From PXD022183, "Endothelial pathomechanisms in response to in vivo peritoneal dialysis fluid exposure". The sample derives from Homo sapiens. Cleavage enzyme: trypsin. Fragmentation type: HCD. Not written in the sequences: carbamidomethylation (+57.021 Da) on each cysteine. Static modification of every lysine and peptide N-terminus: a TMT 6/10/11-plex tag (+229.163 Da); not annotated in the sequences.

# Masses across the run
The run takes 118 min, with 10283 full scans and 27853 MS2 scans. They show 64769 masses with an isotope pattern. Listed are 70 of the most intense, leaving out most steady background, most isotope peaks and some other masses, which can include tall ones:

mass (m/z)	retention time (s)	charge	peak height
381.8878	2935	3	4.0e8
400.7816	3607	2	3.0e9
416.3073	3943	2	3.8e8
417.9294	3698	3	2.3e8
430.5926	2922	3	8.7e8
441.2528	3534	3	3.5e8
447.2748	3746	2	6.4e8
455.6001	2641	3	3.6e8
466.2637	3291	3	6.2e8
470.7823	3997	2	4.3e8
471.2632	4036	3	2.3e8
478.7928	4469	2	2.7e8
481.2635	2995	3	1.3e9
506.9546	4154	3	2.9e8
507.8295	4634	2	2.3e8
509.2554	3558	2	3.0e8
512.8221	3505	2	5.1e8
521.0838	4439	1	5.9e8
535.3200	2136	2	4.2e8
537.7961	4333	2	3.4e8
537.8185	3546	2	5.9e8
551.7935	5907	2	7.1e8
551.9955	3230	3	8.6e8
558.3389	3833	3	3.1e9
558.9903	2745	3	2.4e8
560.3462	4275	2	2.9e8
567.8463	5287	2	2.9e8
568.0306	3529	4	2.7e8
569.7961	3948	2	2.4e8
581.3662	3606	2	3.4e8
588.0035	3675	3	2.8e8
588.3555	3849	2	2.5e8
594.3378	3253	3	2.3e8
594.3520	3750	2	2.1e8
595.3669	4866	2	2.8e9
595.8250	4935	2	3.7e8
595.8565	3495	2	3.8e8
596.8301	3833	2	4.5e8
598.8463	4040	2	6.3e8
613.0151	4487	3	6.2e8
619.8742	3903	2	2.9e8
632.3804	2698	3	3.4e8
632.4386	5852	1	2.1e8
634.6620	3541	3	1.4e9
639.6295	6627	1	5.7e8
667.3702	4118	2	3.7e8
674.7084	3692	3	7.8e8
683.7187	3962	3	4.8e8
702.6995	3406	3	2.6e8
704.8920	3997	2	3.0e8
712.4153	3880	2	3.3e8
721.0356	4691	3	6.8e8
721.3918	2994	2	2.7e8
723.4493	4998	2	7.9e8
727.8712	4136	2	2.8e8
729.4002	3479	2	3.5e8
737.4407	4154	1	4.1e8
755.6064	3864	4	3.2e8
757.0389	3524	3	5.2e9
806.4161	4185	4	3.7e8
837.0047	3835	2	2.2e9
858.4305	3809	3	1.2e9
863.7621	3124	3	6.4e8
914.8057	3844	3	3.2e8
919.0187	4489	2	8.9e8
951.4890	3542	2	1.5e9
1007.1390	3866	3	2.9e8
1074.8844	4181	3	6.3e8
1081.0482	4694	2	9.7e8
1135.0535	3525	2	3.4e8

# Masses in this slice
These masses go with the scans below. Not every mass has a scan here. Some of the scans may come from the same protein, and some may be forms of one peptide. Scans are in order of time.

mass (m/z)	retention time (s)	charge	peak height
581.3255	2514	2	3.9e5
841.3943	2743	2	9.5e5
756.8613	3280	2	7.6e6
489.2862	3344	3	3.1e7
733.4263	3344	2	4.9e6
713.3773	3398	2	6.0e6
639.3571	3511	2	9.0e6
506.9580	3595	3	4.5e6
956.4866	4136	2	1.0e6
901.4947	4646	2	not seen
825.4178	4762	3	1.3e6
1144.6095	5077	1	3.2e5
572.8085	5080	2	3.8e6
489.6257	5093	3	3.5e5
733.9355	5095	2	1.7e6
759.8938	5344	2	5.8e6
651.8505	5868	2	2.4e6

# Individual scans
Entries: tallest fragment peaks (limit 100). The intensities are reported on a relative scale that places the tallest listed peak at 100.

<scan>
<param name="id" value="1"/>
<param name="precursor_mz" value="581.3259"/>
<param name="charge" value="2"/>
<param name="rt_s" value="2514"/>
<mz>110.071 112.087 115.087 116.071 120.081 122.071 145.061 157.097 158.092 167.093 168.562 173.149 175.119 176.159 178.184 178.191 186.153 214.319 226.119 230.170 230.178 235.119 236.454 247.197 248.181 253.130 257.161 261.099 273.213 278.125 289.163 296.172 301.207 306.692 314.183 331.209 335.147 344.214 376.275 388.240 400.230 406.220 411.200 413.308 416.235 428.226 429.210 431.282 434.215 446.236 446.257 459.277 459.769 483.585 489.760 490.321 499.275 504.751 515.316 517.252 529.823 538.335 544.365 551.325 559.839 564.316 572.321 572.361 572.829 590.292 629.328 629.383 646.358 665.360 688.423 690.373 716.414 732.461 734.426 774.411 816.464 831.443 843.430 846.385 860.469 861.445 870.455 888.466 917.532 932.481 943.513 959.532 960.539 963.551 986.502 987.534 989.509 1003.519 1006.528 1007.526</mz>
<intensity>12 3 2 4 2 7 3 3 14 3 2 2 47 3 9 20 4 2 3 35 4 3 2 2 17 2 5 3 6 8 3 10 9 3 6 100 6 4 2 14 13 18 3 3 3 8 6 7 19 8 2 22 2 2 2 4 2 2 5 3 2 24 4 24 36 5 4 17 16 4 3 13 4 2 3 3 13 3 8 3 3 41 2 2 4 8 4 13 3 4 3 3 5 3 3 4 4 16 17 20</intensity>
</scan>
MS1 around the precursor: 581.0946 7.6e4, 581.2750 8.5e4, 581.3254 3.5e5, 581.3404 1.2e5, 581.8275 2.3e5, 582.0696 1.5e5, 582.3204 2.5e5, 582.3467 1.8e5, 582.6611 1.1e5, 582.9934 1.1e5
Peptide call: ASALGSDGVR, 0.99
Protein: a variant or close relative of Unconventional myosin-Ic (MYO1C, O00159)
Matched peaks:
| m/z | ion |
|---|---|
| 112.087 | immonium R-NH3 |
| 145.061 | int GS |
| 157.097 | int GV |
| 158.092 | y1-NH3 |
| 175.119 | y1 |
| 230.170 | tag ion |
| 257.161 | y2-NH3 |
| 273.213 | a1 |
| 301.207 | b1 |
| 314.183 | y3-NH3 |
| 331.209 | y3 |
| 388.240 | b2 |
| 428.226 | y4-H2O |
| 429.210 | y4-NH3 |
| 431.282 | a3 |
| 446.236 | y4 |
| 459.277 | b3 |
| 544.365 | a4 |
| 572.321 | prec-H2O++ |
| 572.361 | b4 |
| 590.292 | y6 |
| 629.383 | b5 |
| 688.423 | a6 |
| 716.414 | b6 |
| 774.411 | y8 |
| 831.443 | b7 |
| 843.430 | y9-H2O |
| 860.469 | a8 |
| 861.445 | y9 |
| 870.455 | b8-H2O |
| 888.466 | b8 |
| 959.532 | a9 |
| 987.534 | b9 |

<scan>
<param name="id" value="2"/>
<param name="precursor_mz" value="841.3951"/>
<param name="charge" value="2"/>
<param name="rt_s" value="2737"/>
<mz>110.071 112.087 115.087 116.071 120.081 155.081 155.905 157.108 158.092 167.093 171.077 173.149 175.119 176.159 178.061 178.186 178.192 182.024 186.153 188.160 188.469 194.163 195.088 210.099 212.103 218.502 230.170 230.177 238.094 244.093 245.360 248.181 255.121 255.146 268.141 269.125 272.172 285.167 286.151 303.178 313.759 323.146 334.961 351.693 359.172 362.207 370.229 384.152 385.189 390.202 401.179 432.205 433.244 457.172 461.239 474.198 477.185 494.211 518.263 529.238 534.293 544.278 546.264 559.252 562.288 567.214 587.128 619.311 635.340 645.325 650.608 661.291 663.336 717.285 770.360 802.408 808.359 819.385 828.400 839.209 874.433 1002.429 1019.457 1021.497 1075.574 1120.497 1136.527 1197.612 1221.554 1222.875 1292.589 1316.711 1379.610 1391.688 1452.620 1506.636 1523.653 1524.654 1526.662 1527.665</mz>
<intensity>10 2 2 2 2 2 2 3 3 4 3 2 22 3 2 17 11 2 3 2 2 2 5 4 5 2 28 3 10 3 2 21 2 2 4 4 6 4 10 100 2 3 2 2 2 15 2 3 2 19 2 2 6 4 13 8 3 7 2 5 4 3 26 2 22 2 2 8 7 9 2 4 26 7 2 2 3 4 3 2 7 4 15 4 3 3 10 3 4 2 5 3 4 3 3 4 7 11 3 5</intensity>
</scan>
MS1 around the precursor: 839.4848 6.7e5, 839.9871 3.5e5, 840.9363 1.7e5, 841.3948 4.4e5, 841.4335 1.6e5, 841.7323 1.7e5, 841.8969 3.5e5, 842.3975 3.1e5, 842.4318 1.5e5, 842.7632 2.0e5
Peptide call: CATTPNFDQDQR, 0.99
Protein: Coagulation factor XII (F12, P00748)
Matched peaks:
| m/z | ion |
|---|---|
| 112.087 | immonium R-NH3 |
| 120.081 | immonium F |
| 157.108 | y1-H2O |
| 158.092 | y1-NH3 |
| 175.119 | y1 |
| 212.103 | int PN |
| 230.170 | tag ion |
| 244.093 | int DQ |
| 285.167 | y2-H2O |
| 286.151 | y2-NH3 |
| 303.178 | y2 |
| 359.172 | int PNF |
| 362.207 | a1 |
| 390.202 | b1 |
| 401.179 | y3-NH3 |
| 433.244 | a2 |
| 461.239 | b2 |
| 474.198 | int PNFD |
| 529.238 | y4-NH3 |
| 534.293 | a3 |
| 544.278 | b3-H2O |
| 546.264 | y4 |
| 562.288 | b3 |
| 635.340 | a4 |
| 645.325 | b4-H2O |
| 661.291 | y5 |
| 663.336 | b4 |
| 717.285 | int PNFDQD |
| 808.359 | y6 |
| 874.433 | b6 |
| 1002.429 | y8-NH3 |
| 1019.457 | y8 |
| 1021.497 | b7 |
| 1120.497 | y9 |
| 1136.527 | b8 |
| 1221.554 | y10 |
| 1292.589 | y11 |
| 1379.610 | b10 |

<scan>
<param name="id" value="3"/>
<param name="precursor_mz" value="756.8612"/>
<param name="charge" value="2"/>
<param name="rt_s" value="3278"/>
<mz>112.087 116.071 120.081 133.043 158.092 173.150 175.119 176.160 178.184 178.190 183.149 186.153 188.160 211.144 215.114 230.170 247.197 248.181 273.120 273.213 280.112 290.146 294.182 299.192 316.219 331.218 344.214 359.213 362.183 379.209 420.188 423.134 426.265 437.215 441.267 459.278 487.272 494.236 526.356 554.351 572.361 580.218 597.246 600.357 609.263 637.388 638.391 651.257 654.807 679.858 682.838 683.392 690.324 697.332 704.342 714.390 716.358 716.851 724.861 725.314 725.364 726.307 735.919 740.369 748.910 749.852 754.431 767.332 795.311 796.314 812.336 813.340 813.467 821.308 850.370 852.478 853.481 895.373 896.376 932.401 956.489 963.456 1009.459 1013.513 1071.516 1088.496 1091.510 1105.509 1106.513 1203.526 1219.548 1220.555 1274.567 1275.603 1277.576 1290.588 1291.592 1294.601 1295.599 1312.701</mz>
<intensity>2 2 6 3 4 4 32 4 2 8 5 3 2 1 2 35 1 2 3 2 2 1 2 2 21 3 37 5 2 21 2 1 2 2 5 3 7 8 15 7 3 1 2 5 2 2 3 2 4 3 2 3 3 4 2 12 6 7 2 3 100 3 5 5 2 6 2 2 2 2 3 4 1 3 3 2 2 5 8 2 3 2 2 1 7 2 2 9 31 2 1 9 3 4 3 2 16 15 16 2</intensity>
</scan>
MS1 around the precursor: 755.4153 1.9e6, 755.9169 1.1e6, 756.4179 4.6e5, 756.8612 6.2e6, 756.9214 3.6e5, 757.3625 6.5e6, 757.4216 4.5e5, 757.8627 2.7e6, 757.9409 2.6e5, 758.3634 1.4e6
Peptide call: NPIM[+15.9949]SQCFDR, 0.99
Protein: Unconventional myosin-Ic (MYO1C, O00159)
Matched peaks:
| m/z | ion |
|---|---|
| 112.087 | immonium R-NH3 |
| 120.081 | immonium F |
| 133.043 | immonium C(cam) |
| 158.092 | y1-NH3 |
| 175.119 | y1 |
| 230.170 | tag ion |
| 273.120 | y2-NH3 |
| 290.146 | y2 |
| 316.219 | a1 |
| 344.214 | b1 |
| 420.188 | y3-NH3 |
| 423.134 | int CFD |
| 437.215 | y3 |
| 441.267 | b2 |
| 526.356 | a3 |
| 554.351 | b3 |
| 580.218 | y4-NH3 |
| 597.246 | y4 |
| 637.388 | b4-CH4SO |
| 724.861 | prec-CH4SO++ |
| 795.311 | y6-NH3 |
| 812.336 | y6 |
| 852.478 | b6-CH4SO |
| 895.373 | y7-CH4SO |
| 1105.509 | y9-CH4SO |

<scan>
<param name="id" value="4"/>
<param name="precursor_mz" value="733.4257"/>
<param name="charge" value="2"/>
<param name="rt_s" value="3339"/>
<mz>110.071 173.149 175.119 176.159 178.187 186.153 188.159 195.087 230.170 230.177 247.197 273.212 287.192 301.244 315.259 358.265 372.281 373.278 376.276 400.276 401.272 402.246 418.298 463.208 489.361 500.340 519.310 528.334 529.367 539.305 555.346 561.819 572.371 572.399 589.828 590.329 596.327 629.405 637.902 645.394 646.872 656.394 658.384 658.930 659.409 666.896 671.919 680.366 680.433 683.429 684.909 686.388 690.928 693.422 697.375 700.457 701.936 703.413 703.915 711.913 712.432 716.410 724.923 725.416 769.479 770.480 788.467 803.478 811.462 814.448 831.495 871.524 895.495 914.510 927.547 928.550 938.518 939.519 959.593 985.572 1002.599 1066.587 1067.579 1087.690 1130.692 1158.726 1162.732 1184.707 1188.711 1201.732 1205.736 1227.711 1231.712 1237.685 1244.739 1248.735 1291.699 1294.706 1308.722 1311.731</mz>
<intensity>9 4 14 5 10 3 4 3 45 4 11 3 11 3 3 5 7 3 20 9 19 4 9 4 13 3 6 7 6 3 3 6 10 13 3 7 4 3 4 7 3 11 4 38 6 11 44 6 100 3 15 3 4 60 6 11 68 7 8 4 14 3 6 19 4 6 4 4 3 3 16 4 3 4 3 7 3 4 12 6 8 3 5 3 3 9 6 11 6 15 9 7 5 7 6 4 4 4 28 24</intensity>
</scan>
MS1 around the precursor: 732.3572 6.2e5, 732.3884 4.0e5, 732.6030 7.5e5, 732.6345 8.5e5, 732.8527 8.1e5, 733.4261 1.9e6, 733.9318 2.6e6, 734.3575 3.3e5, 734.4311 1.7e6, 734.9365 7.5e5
Peptide call: GLQQITGHGGLR, 0.90
Protein: NADH dehydrogenase [ubiquinone] 1 alpha subcomplex subunit 12 (NDUFA12, Q9UI09)
Matched peaks:
| m/z | ion |
|---|---|
| 110.071 | immonium H |
| 175.119 | y1 |
| 230.170 | tag ion |
| 287.192 | b1 |
| 372.281 | a2 |
| 400.276 | b2 |
| 402.246 | y4 |
| 500.340 | a3 |
| 528.334 | b3 |
| 539.305 | y5 |
| 589.828 | b10++ |
| 590.329 | y11++ |
| 596.327 | y6 |
| 656.394 | b4 |
| 697.375 | y7 |
| 769.479 | b5 |
| 927.547 | b7 |
| 938.518 | y9 |

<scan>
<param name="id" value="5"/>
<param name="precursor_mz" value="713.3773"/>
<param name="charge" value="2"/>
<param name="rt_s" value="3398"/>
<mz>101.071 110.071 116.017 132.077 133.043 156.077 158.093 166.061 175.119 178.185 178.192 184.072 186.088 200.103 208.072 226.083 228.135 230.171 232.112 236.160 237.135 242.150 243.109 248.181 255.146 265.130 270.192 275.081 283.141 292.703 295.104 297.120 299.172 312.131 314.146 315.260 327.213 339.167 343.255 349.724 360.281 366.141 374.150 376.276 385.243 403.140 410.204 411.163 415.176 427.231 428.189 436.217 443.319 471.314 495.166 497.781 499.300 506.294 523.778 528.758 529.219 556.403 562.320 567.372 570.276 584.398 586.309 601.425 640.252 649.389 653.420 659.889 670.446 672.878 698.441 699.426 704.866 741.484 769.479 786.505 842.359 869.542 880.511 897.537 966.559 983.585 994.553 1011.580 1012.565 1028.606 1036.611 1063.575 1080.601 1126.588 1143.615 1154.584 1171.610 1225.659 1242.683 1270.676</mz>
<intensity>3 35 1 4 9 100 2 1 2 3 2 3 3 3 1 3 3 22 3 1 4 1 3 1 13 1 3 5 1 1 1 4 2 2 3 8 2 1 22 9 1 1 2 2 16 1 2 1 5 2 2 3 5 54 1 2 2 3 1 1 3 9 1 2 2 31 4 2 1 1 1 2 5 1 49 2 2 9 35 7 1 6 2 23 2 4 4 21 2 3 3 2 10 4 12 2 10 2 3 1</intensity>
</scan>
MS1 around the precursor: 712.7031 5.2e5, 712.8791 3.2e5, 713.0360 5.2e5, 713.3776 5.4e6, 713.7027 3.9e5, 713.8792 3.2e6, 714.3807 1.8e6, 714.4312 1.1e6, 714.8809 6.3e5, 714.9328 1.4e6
Peptide call: LQINAQNCVH, 0.99
Protein: Electron transfer flavoprotein-ubiquinone oxidoreductase, mitochondrial (ETFDH, Q16134)
Matched peaks:
| m/z | ion |
|---|---|
| 101.071 | immonium Q |
| 110.071 | immonium H |
| 133.043 | immonium C(cam) |
| 156.077 | y1 |
| 158.093 | int NA-CO |
| 186.088 | int NA |
| 200.103 | int AQ |
| 228.135 | int IN |
| 230.171 | tag ion |
| 237.135 | y2-H2O |
| 242.150 | int QI |
| 243.109 | int QN |
| 255.146 | y2 |
| 275.081 | int NC |
| 299.172 | int INA |
| 314.146 | int NAQ |
| 315.260 | a1 |
| 343.255 | b1 |
| 374.150 | int NCV |
| 403.140 | int QNC |
| 415.176 | y3 |
| 427.231 | int QINA |
| 428.189 | int NAQN |
| 443.319 | a2 |
| 471.314 | b2 |
| 529.219 | y4 |
| 556.403 | a3 |
| 567.372 | b3-NH3 |
| 584.398 | b3 |
| 640.252 | y5-NH3 |
| 670.446 | a4 |
| 698.441 | b4 |
| 704.866 | prec-NH3++ |
| 741.484 | a5 |
| 769.479 | b5 |
| 842.359 | y7 |
| 869.542 | a6 |
| 880.511 | b6-NH3 |
| 897.537 | b6 |
| 983.585 | a7 |
| 994.553 | b7-NH3 |
| 1011.580 | b7 |
| 1143.615 | a8 |
| 1154.584 | b8-NH3 |
| 1171.610 | b8 |
| 1242.683 | a9 |
| 1270.676 | b9 |

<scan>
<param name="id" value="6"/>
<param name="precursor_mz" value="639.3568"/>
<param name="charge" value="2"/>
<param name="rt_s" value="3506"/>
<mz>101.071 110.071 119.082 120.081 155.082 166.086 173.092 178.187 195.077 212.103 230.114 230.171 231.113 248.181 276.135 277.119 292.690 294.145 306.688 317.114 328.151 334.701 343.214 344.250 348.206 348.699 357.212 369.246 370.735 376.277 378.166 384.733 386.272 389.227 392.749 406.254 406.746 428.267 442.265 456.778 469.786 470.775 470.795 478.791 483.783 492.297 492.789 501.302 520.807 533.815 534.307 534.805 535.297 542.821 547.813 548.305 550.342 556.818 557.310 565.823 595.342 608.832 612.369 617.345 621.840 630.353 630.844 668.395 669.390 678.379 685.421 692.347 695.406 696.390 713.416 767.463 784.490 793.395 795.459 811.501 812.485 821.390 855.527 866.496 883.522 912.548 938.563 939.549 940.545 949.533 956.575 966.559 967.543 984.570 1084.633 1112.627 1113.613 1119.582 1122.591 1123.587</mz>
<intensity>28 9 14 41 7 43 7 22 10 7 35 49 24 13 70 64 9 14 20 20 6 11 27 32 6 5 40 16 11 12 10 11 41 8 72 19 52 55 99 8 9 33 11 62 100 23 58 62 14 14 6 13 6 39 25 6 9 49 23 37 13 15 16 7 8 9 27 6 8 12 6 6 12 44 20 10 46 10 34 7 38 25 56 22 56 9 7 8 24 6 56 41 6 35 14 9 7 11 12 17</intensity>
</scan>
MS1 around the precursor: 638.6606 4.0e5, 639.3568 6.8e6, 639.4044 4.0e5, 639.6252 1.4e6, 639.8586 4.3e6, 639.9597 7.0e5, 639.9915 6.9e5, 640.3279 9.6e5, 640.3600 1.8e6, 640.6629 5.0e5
Peptide call: RPETVATQF, 0.99
Protein: Unconventional myosin-Ic (MYO1C, O00159)
Matched peaks:
| m/z | ion |
|---|---|
| 101.071 | immonium Q |
| 120.081 | immonium F |
| 155.082 | int AT-H2O |
| 166.086 | y1 |
| 173.092 | int AT |
| 212.103 | int TQ-H2O |
| 230.114 | int TQ |
| 230.171 | tag ion |
| 276.135 | y2-H2O |
| 277.119 | y2-NH3 |
| 294.145 | y2 |
| 328.151 | int PET |
| 348.206 | b4-H2O++ |
| 348.699 | b4-NH3++ |
| 357.212 | b4++ |
| 378.166 | y3-NH3 |
| 386.272 | b1 |
| 406.746 | b5++ |
| 442.265 | b6++ |
| 483.783 | b7-H2O++ |
| 492.789 | b7++ |
| 547.813 | b8-H2O++ |
| 548.305 | b8-NH3++ |
| 556.818 | b8++ |
| 595.342 | b3-NH3 |
| 612.369 | b3 |
| 630.353 | prec-H2O++ |
| 630.844 | prec-NH3++ |
| 685.421 | a4 |
| 695.406 | b4-H2O |
| 696.390 | b4-NH3 |
| 713.416 | b4 |
| 784.490 | a5 |
| 795.459 | b5-NH3 |
| 812.485 | b5 |
| 855.527 | a6 |
| 866.496 | b6-NH3 |
| 883.522 | b6 |
| 956.575 | a7 |
| 966.559 | b7-H2O |
| 967.543 | b7-NH3 |
| 984.570 | b7 |
| 1084.633 | a8 |
| 1112.627 | b8 |

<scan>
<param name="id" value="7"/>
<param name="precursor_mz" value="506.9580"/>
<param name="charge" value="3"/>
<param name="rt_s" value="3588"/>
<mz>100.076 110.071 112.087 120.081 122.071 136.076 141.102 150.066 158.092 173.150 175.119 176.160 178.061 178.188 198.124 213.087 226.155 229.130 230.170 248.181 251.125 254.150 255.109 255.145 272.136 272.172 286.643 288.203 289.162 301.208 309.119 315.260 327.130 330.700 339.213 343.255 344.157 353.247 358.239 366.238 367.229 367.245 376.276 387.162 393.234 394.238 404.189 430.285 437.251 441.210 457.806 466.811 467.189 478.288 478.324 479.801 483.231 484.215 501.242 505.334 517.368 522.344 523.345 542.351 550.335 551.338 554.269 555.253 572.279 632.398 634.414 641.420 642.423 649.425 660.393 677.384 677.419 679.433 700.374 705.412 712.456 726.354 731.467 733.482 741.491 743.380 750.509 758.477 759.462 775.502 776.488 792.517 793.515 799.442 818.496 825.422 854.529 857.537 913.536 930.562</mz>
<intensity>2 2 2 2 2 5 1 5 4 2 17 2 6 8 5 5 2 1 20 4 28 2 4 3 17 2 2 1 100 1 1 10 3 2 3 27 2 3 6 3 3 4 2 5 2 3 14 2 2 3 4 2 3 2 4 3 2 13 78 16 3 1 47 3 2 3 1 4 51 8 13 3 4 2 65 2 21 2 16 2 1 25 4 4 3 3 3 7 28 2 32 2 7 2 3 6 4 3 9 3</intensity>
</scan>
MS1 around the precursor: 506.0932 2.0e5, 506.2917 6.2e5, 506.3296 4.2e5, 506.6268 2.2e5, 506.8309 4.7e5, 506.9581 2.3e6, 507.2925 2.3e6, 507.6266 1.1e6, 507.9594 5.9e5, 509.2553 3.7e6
Peptide call: no reliable match

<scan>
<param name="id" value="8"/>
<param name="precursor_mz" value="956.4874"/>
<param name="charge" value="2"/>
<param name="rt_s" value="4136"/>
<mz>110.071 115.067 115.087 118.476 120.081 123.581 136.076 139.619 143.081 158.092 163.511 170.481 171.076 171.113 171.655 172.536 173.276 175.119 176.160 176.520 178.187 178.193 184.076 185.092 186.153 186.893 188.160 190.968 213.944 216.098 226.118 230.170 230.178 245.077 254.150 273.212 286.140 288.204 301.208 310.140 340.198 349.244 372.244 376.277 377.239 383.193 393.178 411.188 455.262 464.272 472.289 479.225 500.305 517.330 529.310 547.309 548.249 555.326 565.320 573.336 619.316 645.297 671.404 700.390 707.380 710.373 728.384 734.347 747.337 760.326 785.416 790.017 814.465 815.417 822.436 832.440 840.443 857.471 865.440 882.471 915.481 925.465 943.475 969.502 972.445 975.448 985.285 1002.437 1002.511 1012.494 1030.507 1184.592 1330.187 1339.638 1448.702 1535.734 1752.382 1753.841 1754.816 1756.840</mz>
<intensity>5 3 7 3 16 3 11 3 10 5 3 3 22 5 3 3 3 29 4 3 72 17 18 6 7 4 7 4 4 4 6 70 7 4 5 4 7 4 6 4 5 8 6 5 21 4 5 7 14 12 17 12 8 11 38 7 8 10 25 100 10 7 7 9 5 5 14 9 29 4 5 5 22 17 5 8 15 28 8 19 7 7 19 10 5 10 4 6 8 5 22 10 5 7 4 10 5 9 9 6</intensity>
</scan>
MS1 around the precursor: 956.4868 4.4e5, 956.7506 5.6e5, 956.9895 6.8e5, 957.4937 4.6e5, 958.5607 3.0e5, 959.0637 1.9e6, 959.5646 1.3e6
Peptide call: FSTYSQSPPDTPSLR, 0.99
Protein: Rho family-interacting cell polarization regulator 1 (RIPOR1, Q6ZS17)
Matched peaks:
| m/z | ion |
|---|---|
| 120.081 | immonium F |
| 136.076 | immonium Y |
| 158.092 | y1-NH3 |
| 175.119 | y1 |
| 230.170 | tag ion |
| 286.140 | int TPS |
| 288.204 | y2 |
| 310.140 | int PPD |
| 349.244 | a1 |
| 377.239 | b1 |
| 411.188 | int PPDT |
| 455.262 | y4-NH3 |
| 464.272 | b2 |
| 472.289 | y4 |
| 547.309 | b3-H2O |
| 555.326 | y5-H2O |
| 565.320 | b3 |
| 573.336 | y5 |
| 700.390 | a4 |
| 710.373 | b4-H2O |
| 728.384 | b4 |
| 785.416 | y7 |
| 815.417 | b5 |
| 865.440 | y8-NH3 |
| 882.471 | y8 |
| 915.481 | a6 |
| 925.465 | b6-H2O |
| 943.475 | b6 |
| 969.502 | y9 |
| 1002.511 | a7 |
| 1012.494 | b7-H2O |
| 1030.507 | b7 |
| 1184.592 | y11 |
| 1339.638 | b10 |
| 1448.702 | y13 |
| 1535.734 | y14 |

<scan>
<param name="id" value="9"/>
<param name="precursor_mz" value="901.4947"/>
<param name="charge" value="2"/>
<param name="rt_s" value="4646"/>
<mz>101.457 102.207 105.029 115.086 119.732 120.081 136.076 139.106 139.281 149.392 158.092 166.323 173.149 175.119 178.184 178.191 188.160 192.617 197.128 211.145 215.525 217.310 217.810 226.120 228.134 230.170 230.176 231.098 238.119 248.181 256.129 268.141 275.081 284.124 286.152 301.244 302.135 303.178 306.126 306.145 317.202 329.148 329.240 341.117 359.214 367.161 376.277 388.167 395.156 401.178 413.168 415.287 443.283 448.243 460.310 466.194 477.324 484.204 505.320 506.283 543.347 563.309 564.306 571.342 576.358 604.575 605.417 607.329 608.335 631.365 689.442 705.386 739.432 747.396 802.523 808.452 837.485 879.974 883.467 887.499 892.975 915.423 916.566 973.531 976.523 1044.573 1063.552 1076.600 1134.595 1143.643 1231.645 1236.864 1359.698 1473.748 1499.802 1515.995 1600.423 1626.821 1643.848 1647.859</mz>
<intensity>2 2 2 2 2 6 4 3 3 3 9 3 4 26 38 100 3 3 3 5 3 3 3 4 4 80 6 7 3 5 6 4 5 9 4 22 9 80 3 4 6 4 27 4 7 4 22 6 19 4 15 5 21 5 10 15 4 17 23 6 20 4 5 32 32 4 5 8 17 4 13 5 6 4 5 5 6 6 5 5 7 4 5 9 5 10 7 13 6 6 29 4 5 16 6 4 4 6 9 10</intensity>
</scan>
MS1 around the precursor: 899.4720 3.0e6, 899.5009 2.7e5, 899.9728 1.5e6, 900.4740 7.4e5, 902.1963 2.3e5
Peptide call: VNQPASFAVQLN[+0.9840]GAR, 0.99
Protein: Filamin-C (FLNC, Q14315)
Matched peaks:
| m/z | ion |
|---|---|
| 120.081 | immonium F |
| 158.092 | y1-NH3 |
| 175.119 | y1 |
| 230.170 | tag ion |
| 238.119 | int PAS-H2O |
| 256.129 | int PAS |
| 286.152 | y3-NH3 |
| 301.244 | a1 |
| 303.178 | y3 |
| 306.145 | int ASF |
| 329.240 | b1 |
| 401.178 | y4-NH3 |
| 415.287 | a2 |
| 443.283 | b2 |
| 543.347 | a3 |
| 571.342 | b3 |
| 607.329 | y12-H2O++ |
| 739.432 | b5 |
| 808.452 | b6-H2O |
| 892.975 | prec-NH3++ |
| 973.531 | b7 |
| 976.523 | y9 |
| 1044.573 | b8 |
| 1063.552 | y10 |
| 1134.595 | y11 |
| 1143.643 | b9 |
| 1231.645 | y12 |
| 1359.698 | y13 |
| 1473.748 | y14 |
| 1499.802 | b12 |

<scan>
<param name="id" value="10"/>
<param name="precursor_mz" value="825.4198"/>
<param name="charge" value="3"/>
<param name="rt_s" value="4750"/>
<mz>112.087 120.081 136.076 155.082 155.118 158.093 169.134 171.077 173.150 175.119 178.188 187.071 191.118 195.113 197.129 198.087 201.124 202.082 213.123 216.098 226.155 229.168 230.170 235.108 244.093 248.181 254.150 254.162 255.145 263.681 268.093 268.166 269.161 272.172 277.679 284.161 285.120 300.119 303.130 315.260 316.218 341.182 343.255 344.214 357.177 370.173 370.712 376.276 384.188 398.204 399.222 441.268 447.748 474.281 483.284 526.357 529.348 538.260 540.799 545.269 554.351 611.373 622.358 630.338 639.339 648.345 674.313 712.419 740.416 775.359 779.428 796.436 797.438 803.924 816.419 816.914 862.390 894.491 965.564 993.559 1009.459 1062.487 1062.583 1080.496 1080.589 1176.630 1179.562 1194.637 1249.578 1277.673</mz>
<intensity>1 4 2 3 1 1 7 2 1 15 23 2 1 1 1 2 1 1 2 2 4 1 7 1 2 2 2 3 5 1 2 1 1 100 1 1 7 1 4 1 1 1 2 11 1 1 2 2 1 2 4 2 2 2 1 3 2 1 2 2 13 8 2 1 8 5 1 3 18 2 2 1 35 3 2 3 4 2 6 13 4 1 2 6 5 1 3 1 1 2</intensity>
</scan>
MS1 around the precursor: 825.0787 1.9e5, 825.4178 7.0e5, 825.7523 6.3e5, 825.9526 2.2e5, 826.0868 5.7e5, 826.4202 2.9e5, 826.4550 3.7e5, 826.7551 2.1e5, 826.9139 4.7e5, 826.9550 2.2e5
Peptide call: NPLGEGPVSNTVAFSTESADPR, 0.99
Protein: Target of Nesh-SH3 (ABI3BP, Q7Z7G0)
Matched peaks:
| m/z | ion |
|---|---|
| 112.087 | immonium R-NH3 |
| 120.081 | immonium F |
| 155.082 | int GP |
| 158.093 | y1-NH3 |
| 169.134 | int PV-CO |
| 175.119 | y1 |
| 187.071 | int GE |
| 197.129 | int PV |
| 198.087 | int NT-H2O |
| 201.124 | int TV |
| 202.082 | int SN |
| 216.098 | int NT |
| 230.170 | tag ion |
| 235.108 | int FS |
| 244.093 | int GEG |
| 254.150 | int GPV |
| 254.162 | y2-H2O |
| 255.145 | y2-NH3 |
| 268.166 | int PLG |
| 272.172 | y2 |
| 284.161 | int PVS |
| 285.120 | int SNT-H2O |
| 303.130 | int SNT |
| 316.218 | a1 |
| 341.182 | int GPVS |
| 344.214 | b1 |
| 357.177 | int LGEG |
| 370.173 | y3-NH3 |
| 398.204 | int PVSN |
| 441.268 | b2 |
| 526.357 | a3 |
| 545.269 | y5 |
| 554.351 | b3 |
| 611.373 | b4 |
| 674.313 | y6 |
| 712.419 | a5 |
| 740.416 | b5 |
| 775.359 | y7 |
| 779.428 | b6-H2O |
| 797.438 | b6 |
| 862.390 | y8 |
| 894.491 | b7 |
| 965.564 | a8 |
| 993.559 | b8 |
| 1009.459 | y9 |
| 1062.487 | y10-H2O |
| 1062.583 | b9-H2O |
| 1080.496 | y10 |
| 1080.589 | b9 |
| 1176.630 | b10-H2O |
| 1179.562 | y11 |
| 1194.637 | b10 |
| 1277.673 | b11-H2O |

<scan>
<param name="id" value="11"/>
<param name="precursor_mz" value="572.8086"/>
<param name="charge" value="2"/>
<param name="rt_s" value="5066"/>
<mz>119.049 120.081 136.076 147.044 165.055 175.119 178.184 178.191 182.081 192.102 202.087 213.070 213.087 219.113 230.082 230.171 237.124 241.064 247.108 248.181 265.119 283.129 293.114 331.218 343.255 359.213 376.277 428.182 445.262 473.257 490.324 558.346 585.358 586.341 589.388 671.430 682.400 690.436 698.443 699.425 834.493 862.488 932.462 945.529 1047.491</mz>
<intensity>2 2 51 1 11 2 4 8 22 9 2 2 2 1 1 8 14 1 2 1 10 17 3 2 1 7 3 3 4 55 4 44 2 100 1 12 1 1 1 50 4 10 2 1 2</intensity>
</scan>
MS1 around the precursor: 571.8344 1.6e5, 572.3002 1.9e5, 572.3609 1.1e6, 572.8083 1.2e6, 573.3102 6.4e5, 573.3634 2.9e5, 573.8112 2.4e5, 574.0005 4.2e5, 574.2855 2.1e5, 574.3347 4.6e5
Peptide call: ENLIYTY, 0.99
Protein: Unconventional myosin-Ic (MYO1C, O00159) (or a close relative)
Matched peaks:
| m/z | ion |
|---|---|
| 136.076 | immonium Y |
| 182.081 | y1 |
| 230.171 | tag ion |
| 265.119 | y2-H2O |
| 283.129 | y2 |
| 331.218 | a1 |
| 359.213 | b1 |
| 428.182 | y3-H2O |
| 445.262 | a2 |
| 473.257 | b2 |
| 558.346 | a3 |
| 586.341 | b3 |
| 671.430 | a4 |
| 682.400 | b4-NH3 |
| 699.425 | b4 |
| 834.493 | a5 |
| 862.488 | b5 |
| 945.529 | b6-H2O |

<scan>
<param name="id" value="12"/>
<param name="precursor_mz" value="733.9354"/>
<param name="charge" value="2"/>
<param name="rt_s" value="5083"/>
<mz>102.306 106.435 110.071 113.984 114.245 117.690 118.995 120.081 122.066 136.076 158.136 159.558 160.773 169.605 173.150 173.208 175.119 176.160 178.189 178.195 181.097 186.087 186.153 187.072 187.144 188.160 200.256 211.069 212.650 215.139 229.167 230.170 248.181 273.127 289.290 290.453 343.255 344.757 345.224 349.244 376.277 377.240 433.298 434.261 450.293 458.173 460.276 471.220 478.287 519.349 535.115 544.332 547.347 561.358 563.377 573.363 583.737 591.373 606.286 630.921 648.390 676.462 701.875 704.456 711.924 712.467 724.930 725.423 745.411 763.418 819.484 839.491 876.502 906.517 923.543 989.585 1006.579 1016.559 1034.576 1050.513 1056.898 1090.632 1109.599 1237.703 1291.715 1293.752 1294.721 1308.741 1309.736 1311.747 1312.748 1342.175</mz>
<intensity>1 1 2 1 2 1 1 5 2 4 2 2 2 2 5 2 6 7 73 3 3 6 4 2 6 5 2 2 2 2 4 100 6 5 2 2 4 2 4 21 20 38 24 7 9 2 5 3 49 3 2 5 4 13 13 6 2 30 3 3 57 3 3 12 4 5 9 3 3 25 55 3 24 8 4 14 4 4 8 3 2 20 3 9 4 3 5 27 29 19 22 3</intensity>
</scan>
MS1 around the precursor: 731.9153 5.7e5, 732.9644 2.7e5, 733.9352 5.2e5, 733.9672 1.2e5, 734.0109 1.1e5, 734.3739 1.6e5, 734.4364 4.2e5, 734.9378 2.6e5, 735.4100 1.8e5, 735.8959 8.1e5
Peptide call: FTILDSQGK, 0.99
Protein: UDP-glucose:glycoprotein glucosyltransferase 1 (UGGT1, Q9NYU2)
Matched peaks:
| m/z | ion |
|---|---|
| 120.081 | immonium F |
| 186.087 | int QG |
| 187.144 | int TI-CO |
| 215.139 | int TI |
| 230.170 | tag ion |
| 349.244 | a1 |
| 376.277 | y1 |
| 377.240 | b1 |
| 433.298 | y2 |
| 450.293 | a2 |
| 460.276 | b2-H2O |
| 478.287 | b2 |
| 544.332 | y3-NH3 |
| 561.358 | y3 |
| 563.377 | a3 |
| 573.363 | b3-H2O |
| 591.373 | b3 |
| 648.390 | y4 |
| 676.462 | a4 |
| 704.456 | b4 |
| 724.930 | prec-H2O++ |
| 725.423 | prec-NH3++ |
| 745.411 | y5-H2O |
| 763.418 | y5 |
| 819.484 | b5 |
| 876.502 | y6 |
| 906.517 | b6 |
| 989.585 | y7 |
| 1006.579 | a7 |
| 1016.559 | b7-H2O |
| 1034.576 | b7 |
| 1090.632 | y8 |

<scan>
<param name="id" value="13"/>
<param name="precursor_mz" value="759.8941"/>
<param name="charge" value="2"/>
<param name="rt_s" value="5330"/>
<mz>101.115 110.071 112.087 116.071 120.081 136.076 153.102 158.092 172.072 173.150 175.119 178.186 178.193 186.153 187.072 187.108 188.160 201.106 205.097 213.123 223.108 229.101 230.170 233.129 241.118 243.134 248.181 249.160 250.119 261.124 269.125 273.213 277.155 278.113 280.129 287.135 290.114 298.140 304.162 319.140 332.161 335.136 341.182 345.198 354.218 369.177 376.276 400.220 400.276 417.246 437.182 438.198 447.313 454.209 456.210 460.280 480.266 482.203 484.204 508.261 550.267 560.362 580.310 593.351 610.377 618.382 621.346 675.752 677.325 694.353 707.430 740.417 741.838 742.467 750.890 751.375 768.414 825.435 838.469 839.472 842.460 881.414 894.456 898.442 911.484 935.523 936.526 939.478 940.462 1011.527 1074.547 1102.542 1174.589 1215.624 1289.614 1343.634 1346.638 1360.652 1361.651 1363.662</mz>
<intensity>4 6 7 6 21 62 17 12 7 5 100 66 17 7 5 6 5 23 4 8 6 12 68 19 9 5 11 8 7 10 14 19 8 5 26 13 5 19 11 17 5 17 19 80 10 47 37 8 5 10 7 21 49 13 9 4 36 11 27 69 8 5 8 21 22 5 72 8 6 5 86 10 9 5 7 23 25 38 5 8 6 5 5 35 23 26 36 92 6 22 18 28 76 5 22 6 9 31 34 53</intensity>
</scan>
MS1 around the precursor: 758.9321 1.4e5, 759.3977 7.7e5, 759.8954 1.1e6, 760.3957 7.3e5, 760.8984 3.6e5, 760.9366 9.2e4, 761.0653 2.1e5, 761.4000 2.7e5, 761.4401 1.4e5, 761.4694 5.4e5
Peptide call: DYIFGNYIER, 0.99
Protein: Inter-alpha-trypsin inhibitor heavy chain H3 (ITIH3, Q06033)
Matched peaks:
| m/z | ion |
|---|---|
| 112.087 | immonium R-NH3 |
| 120.081 | immonium F |
| 136.076 | immonium Y |
| 158.092 | y1-NH3 |
| 172.072 | int GN |
| 175.119 | y1 |
| 205.097 | int FG |
| 230.170 | tag ion |
| 243.134 | int IE |
| 249.160 | int YI-CO |
| 250.119 | int NY-CO |
| 277.155 | int YI |
| 278.113 | int NY |
| 287.135 | y2-NH3 |
| 304.162 | y2 |
| 319.140 | int FGN |
| 335.136 | int GNY |
| 345.198 | b1 |
| 400.220 | y3-NH3 |
| 417.246 | y3 |
| 480.266 | a2 |
| 482.203 | int FGNY |
| 508.261 | b2 |
| 580.310 | y4 |
| 593.351 | a3 |
| 621.346 | b3 |
| 677.325 | y5-NH3 |
| 694.353 | y5 |
| 740.417 | a4 |
| 750.890 | prec-H2O++ |
| 751.375 | y6 |
| 768.414 | b4 |
| 825.435 | b5 |
| 881.414 | y7-NH3 |
| 898.442 | y7 |
| 911.484 | a6 |
| 939.478 | b6 |
| 1011.527 | y8 |
| 1074.547 | a7 |
| 1102.542 | b7 |
| 1174.589 | y9 |
| 1215.624 | b8 |

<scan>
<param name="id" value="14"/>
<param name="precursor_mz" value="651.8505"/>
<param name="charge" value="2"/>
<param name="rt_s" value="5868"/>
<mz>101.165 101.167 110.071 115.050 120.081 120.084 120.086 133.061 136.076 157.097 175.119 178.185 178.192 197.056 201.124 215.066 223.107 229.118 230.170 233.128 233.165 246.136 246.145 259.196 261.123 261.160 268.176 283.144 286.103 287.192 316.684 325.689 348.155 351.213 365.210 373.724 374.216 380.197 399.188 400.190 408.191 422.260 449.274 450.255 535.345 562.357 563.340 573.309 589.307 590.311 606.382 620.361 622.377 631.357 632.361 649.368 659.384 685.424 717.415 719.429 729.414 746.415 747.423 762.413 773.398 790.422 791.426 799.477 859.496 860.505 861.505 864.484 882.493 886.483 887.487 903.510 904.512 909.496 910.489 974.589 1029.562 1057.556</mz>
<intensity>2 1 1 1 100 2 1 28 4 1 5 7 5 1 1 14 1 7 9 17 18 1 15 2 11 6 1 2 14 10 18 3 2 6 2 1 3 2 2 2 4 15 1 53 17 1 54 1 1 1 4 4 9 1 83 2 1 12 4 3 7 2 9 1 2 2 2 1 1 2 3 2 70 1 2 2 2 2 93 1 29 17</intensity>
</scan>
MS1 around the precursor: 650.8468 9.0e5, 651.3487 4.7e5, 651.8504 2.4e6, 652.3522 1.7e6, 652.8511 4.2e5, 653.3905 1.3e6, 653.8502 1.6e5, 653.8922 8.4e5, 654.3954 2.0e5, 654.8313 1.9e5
Peptide call: GYISPYFIN, 0.99
Protein: 60 kDa heat shock protein, mitochondrial (HSPD1, P10809)
Matched peaks:
| m/z | ion |
|---|---|
| 115.050 | y1-H2O |
| 120.081 | immonium F |
| 133.061 | y1 |
| 136.076 | immonium Y |
| 201.124 | int IS |
| 229.118 | y2-NH3 |
| 230.170 | tag ion |
| 233.128 | int PY-CO |
| 233.165 | int FI-CO |
| 246.145 | y2 |
| 259.196 | a1 |
| 261.123 | int PY |
| 261.160 | int FI |
| 287.192 | b1 |
| 348.155 | int SPY |
| 408.191 | int PYF |
| 422.260 | a2 |
| 450.255 | b2 |
| 535.345 | a3 |
| 563.340 | b3 |
| 632.361 | b4-H2O |
| 719.429 | a5 |
| 729.414 | b5-H2O |
| 747.423 | b5 |
| 882.493 | a6 |
| 910.489 | b6 |
| 1029.562 | a7 |
| 1057.556 | b7 |

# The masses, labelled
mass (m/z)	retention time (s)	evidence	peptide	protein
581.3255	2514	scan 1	ASALGSDGVR	a variant or close relative of MYO1C
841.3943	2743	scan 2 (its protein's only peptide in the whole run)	CATTPNFDQDQR	F12 (rests on one peptide)
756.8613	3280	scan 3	NPIM[+15.9949]SQCFDR	MYO1C
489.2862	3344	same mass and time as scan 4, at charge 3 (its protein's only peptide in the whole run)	GLQQITGHGGLR	NDUFA12 (rests on one peptide)
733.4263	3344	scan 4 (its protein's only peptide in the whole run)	GLQQITGHGGLR	NDUFA12 (rests on one peptide)
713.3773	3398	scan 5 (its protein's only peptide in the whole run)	LQINAQNCVH	ETFDH (rests on one peptide)
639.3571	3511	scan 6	RPETVATQF	MYO1C
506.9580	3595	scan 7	unlabelled	-
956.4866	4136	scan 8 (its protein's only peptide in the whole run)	FSTYSQSPPDTPSLR	RIPOR1 (rests on one peptide)
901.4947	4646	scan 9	VNQPASFAVQLN[+0.9840]GAR	FLNC
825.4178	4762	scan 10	NPLGEGPVSNTVAFSTESADPR	ABI3BP
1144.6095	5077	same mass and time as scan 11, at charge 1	ENLIYTY	MYO1C (or a close relative)
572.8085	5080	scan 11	ENLIYTY	MYO1C (or a close relative)
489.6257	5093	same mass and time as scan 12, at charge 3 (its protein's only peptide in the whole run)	FTILDSQGK	UGGT1 (rests on one peptide)
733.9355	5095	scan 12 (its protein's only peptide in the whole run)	FTILDSQGK	UGGT1 (rests on one peptide)
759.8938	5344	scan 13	DYIFGNYIER	ITIH3
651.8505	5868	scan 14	GYISPYFIN	HSPD1

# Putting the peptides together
- Scans 1, 3, 6 and 11: 4 peptides of Unconventional myosin-Ic (MYO1C, O00159) or of its close relatives.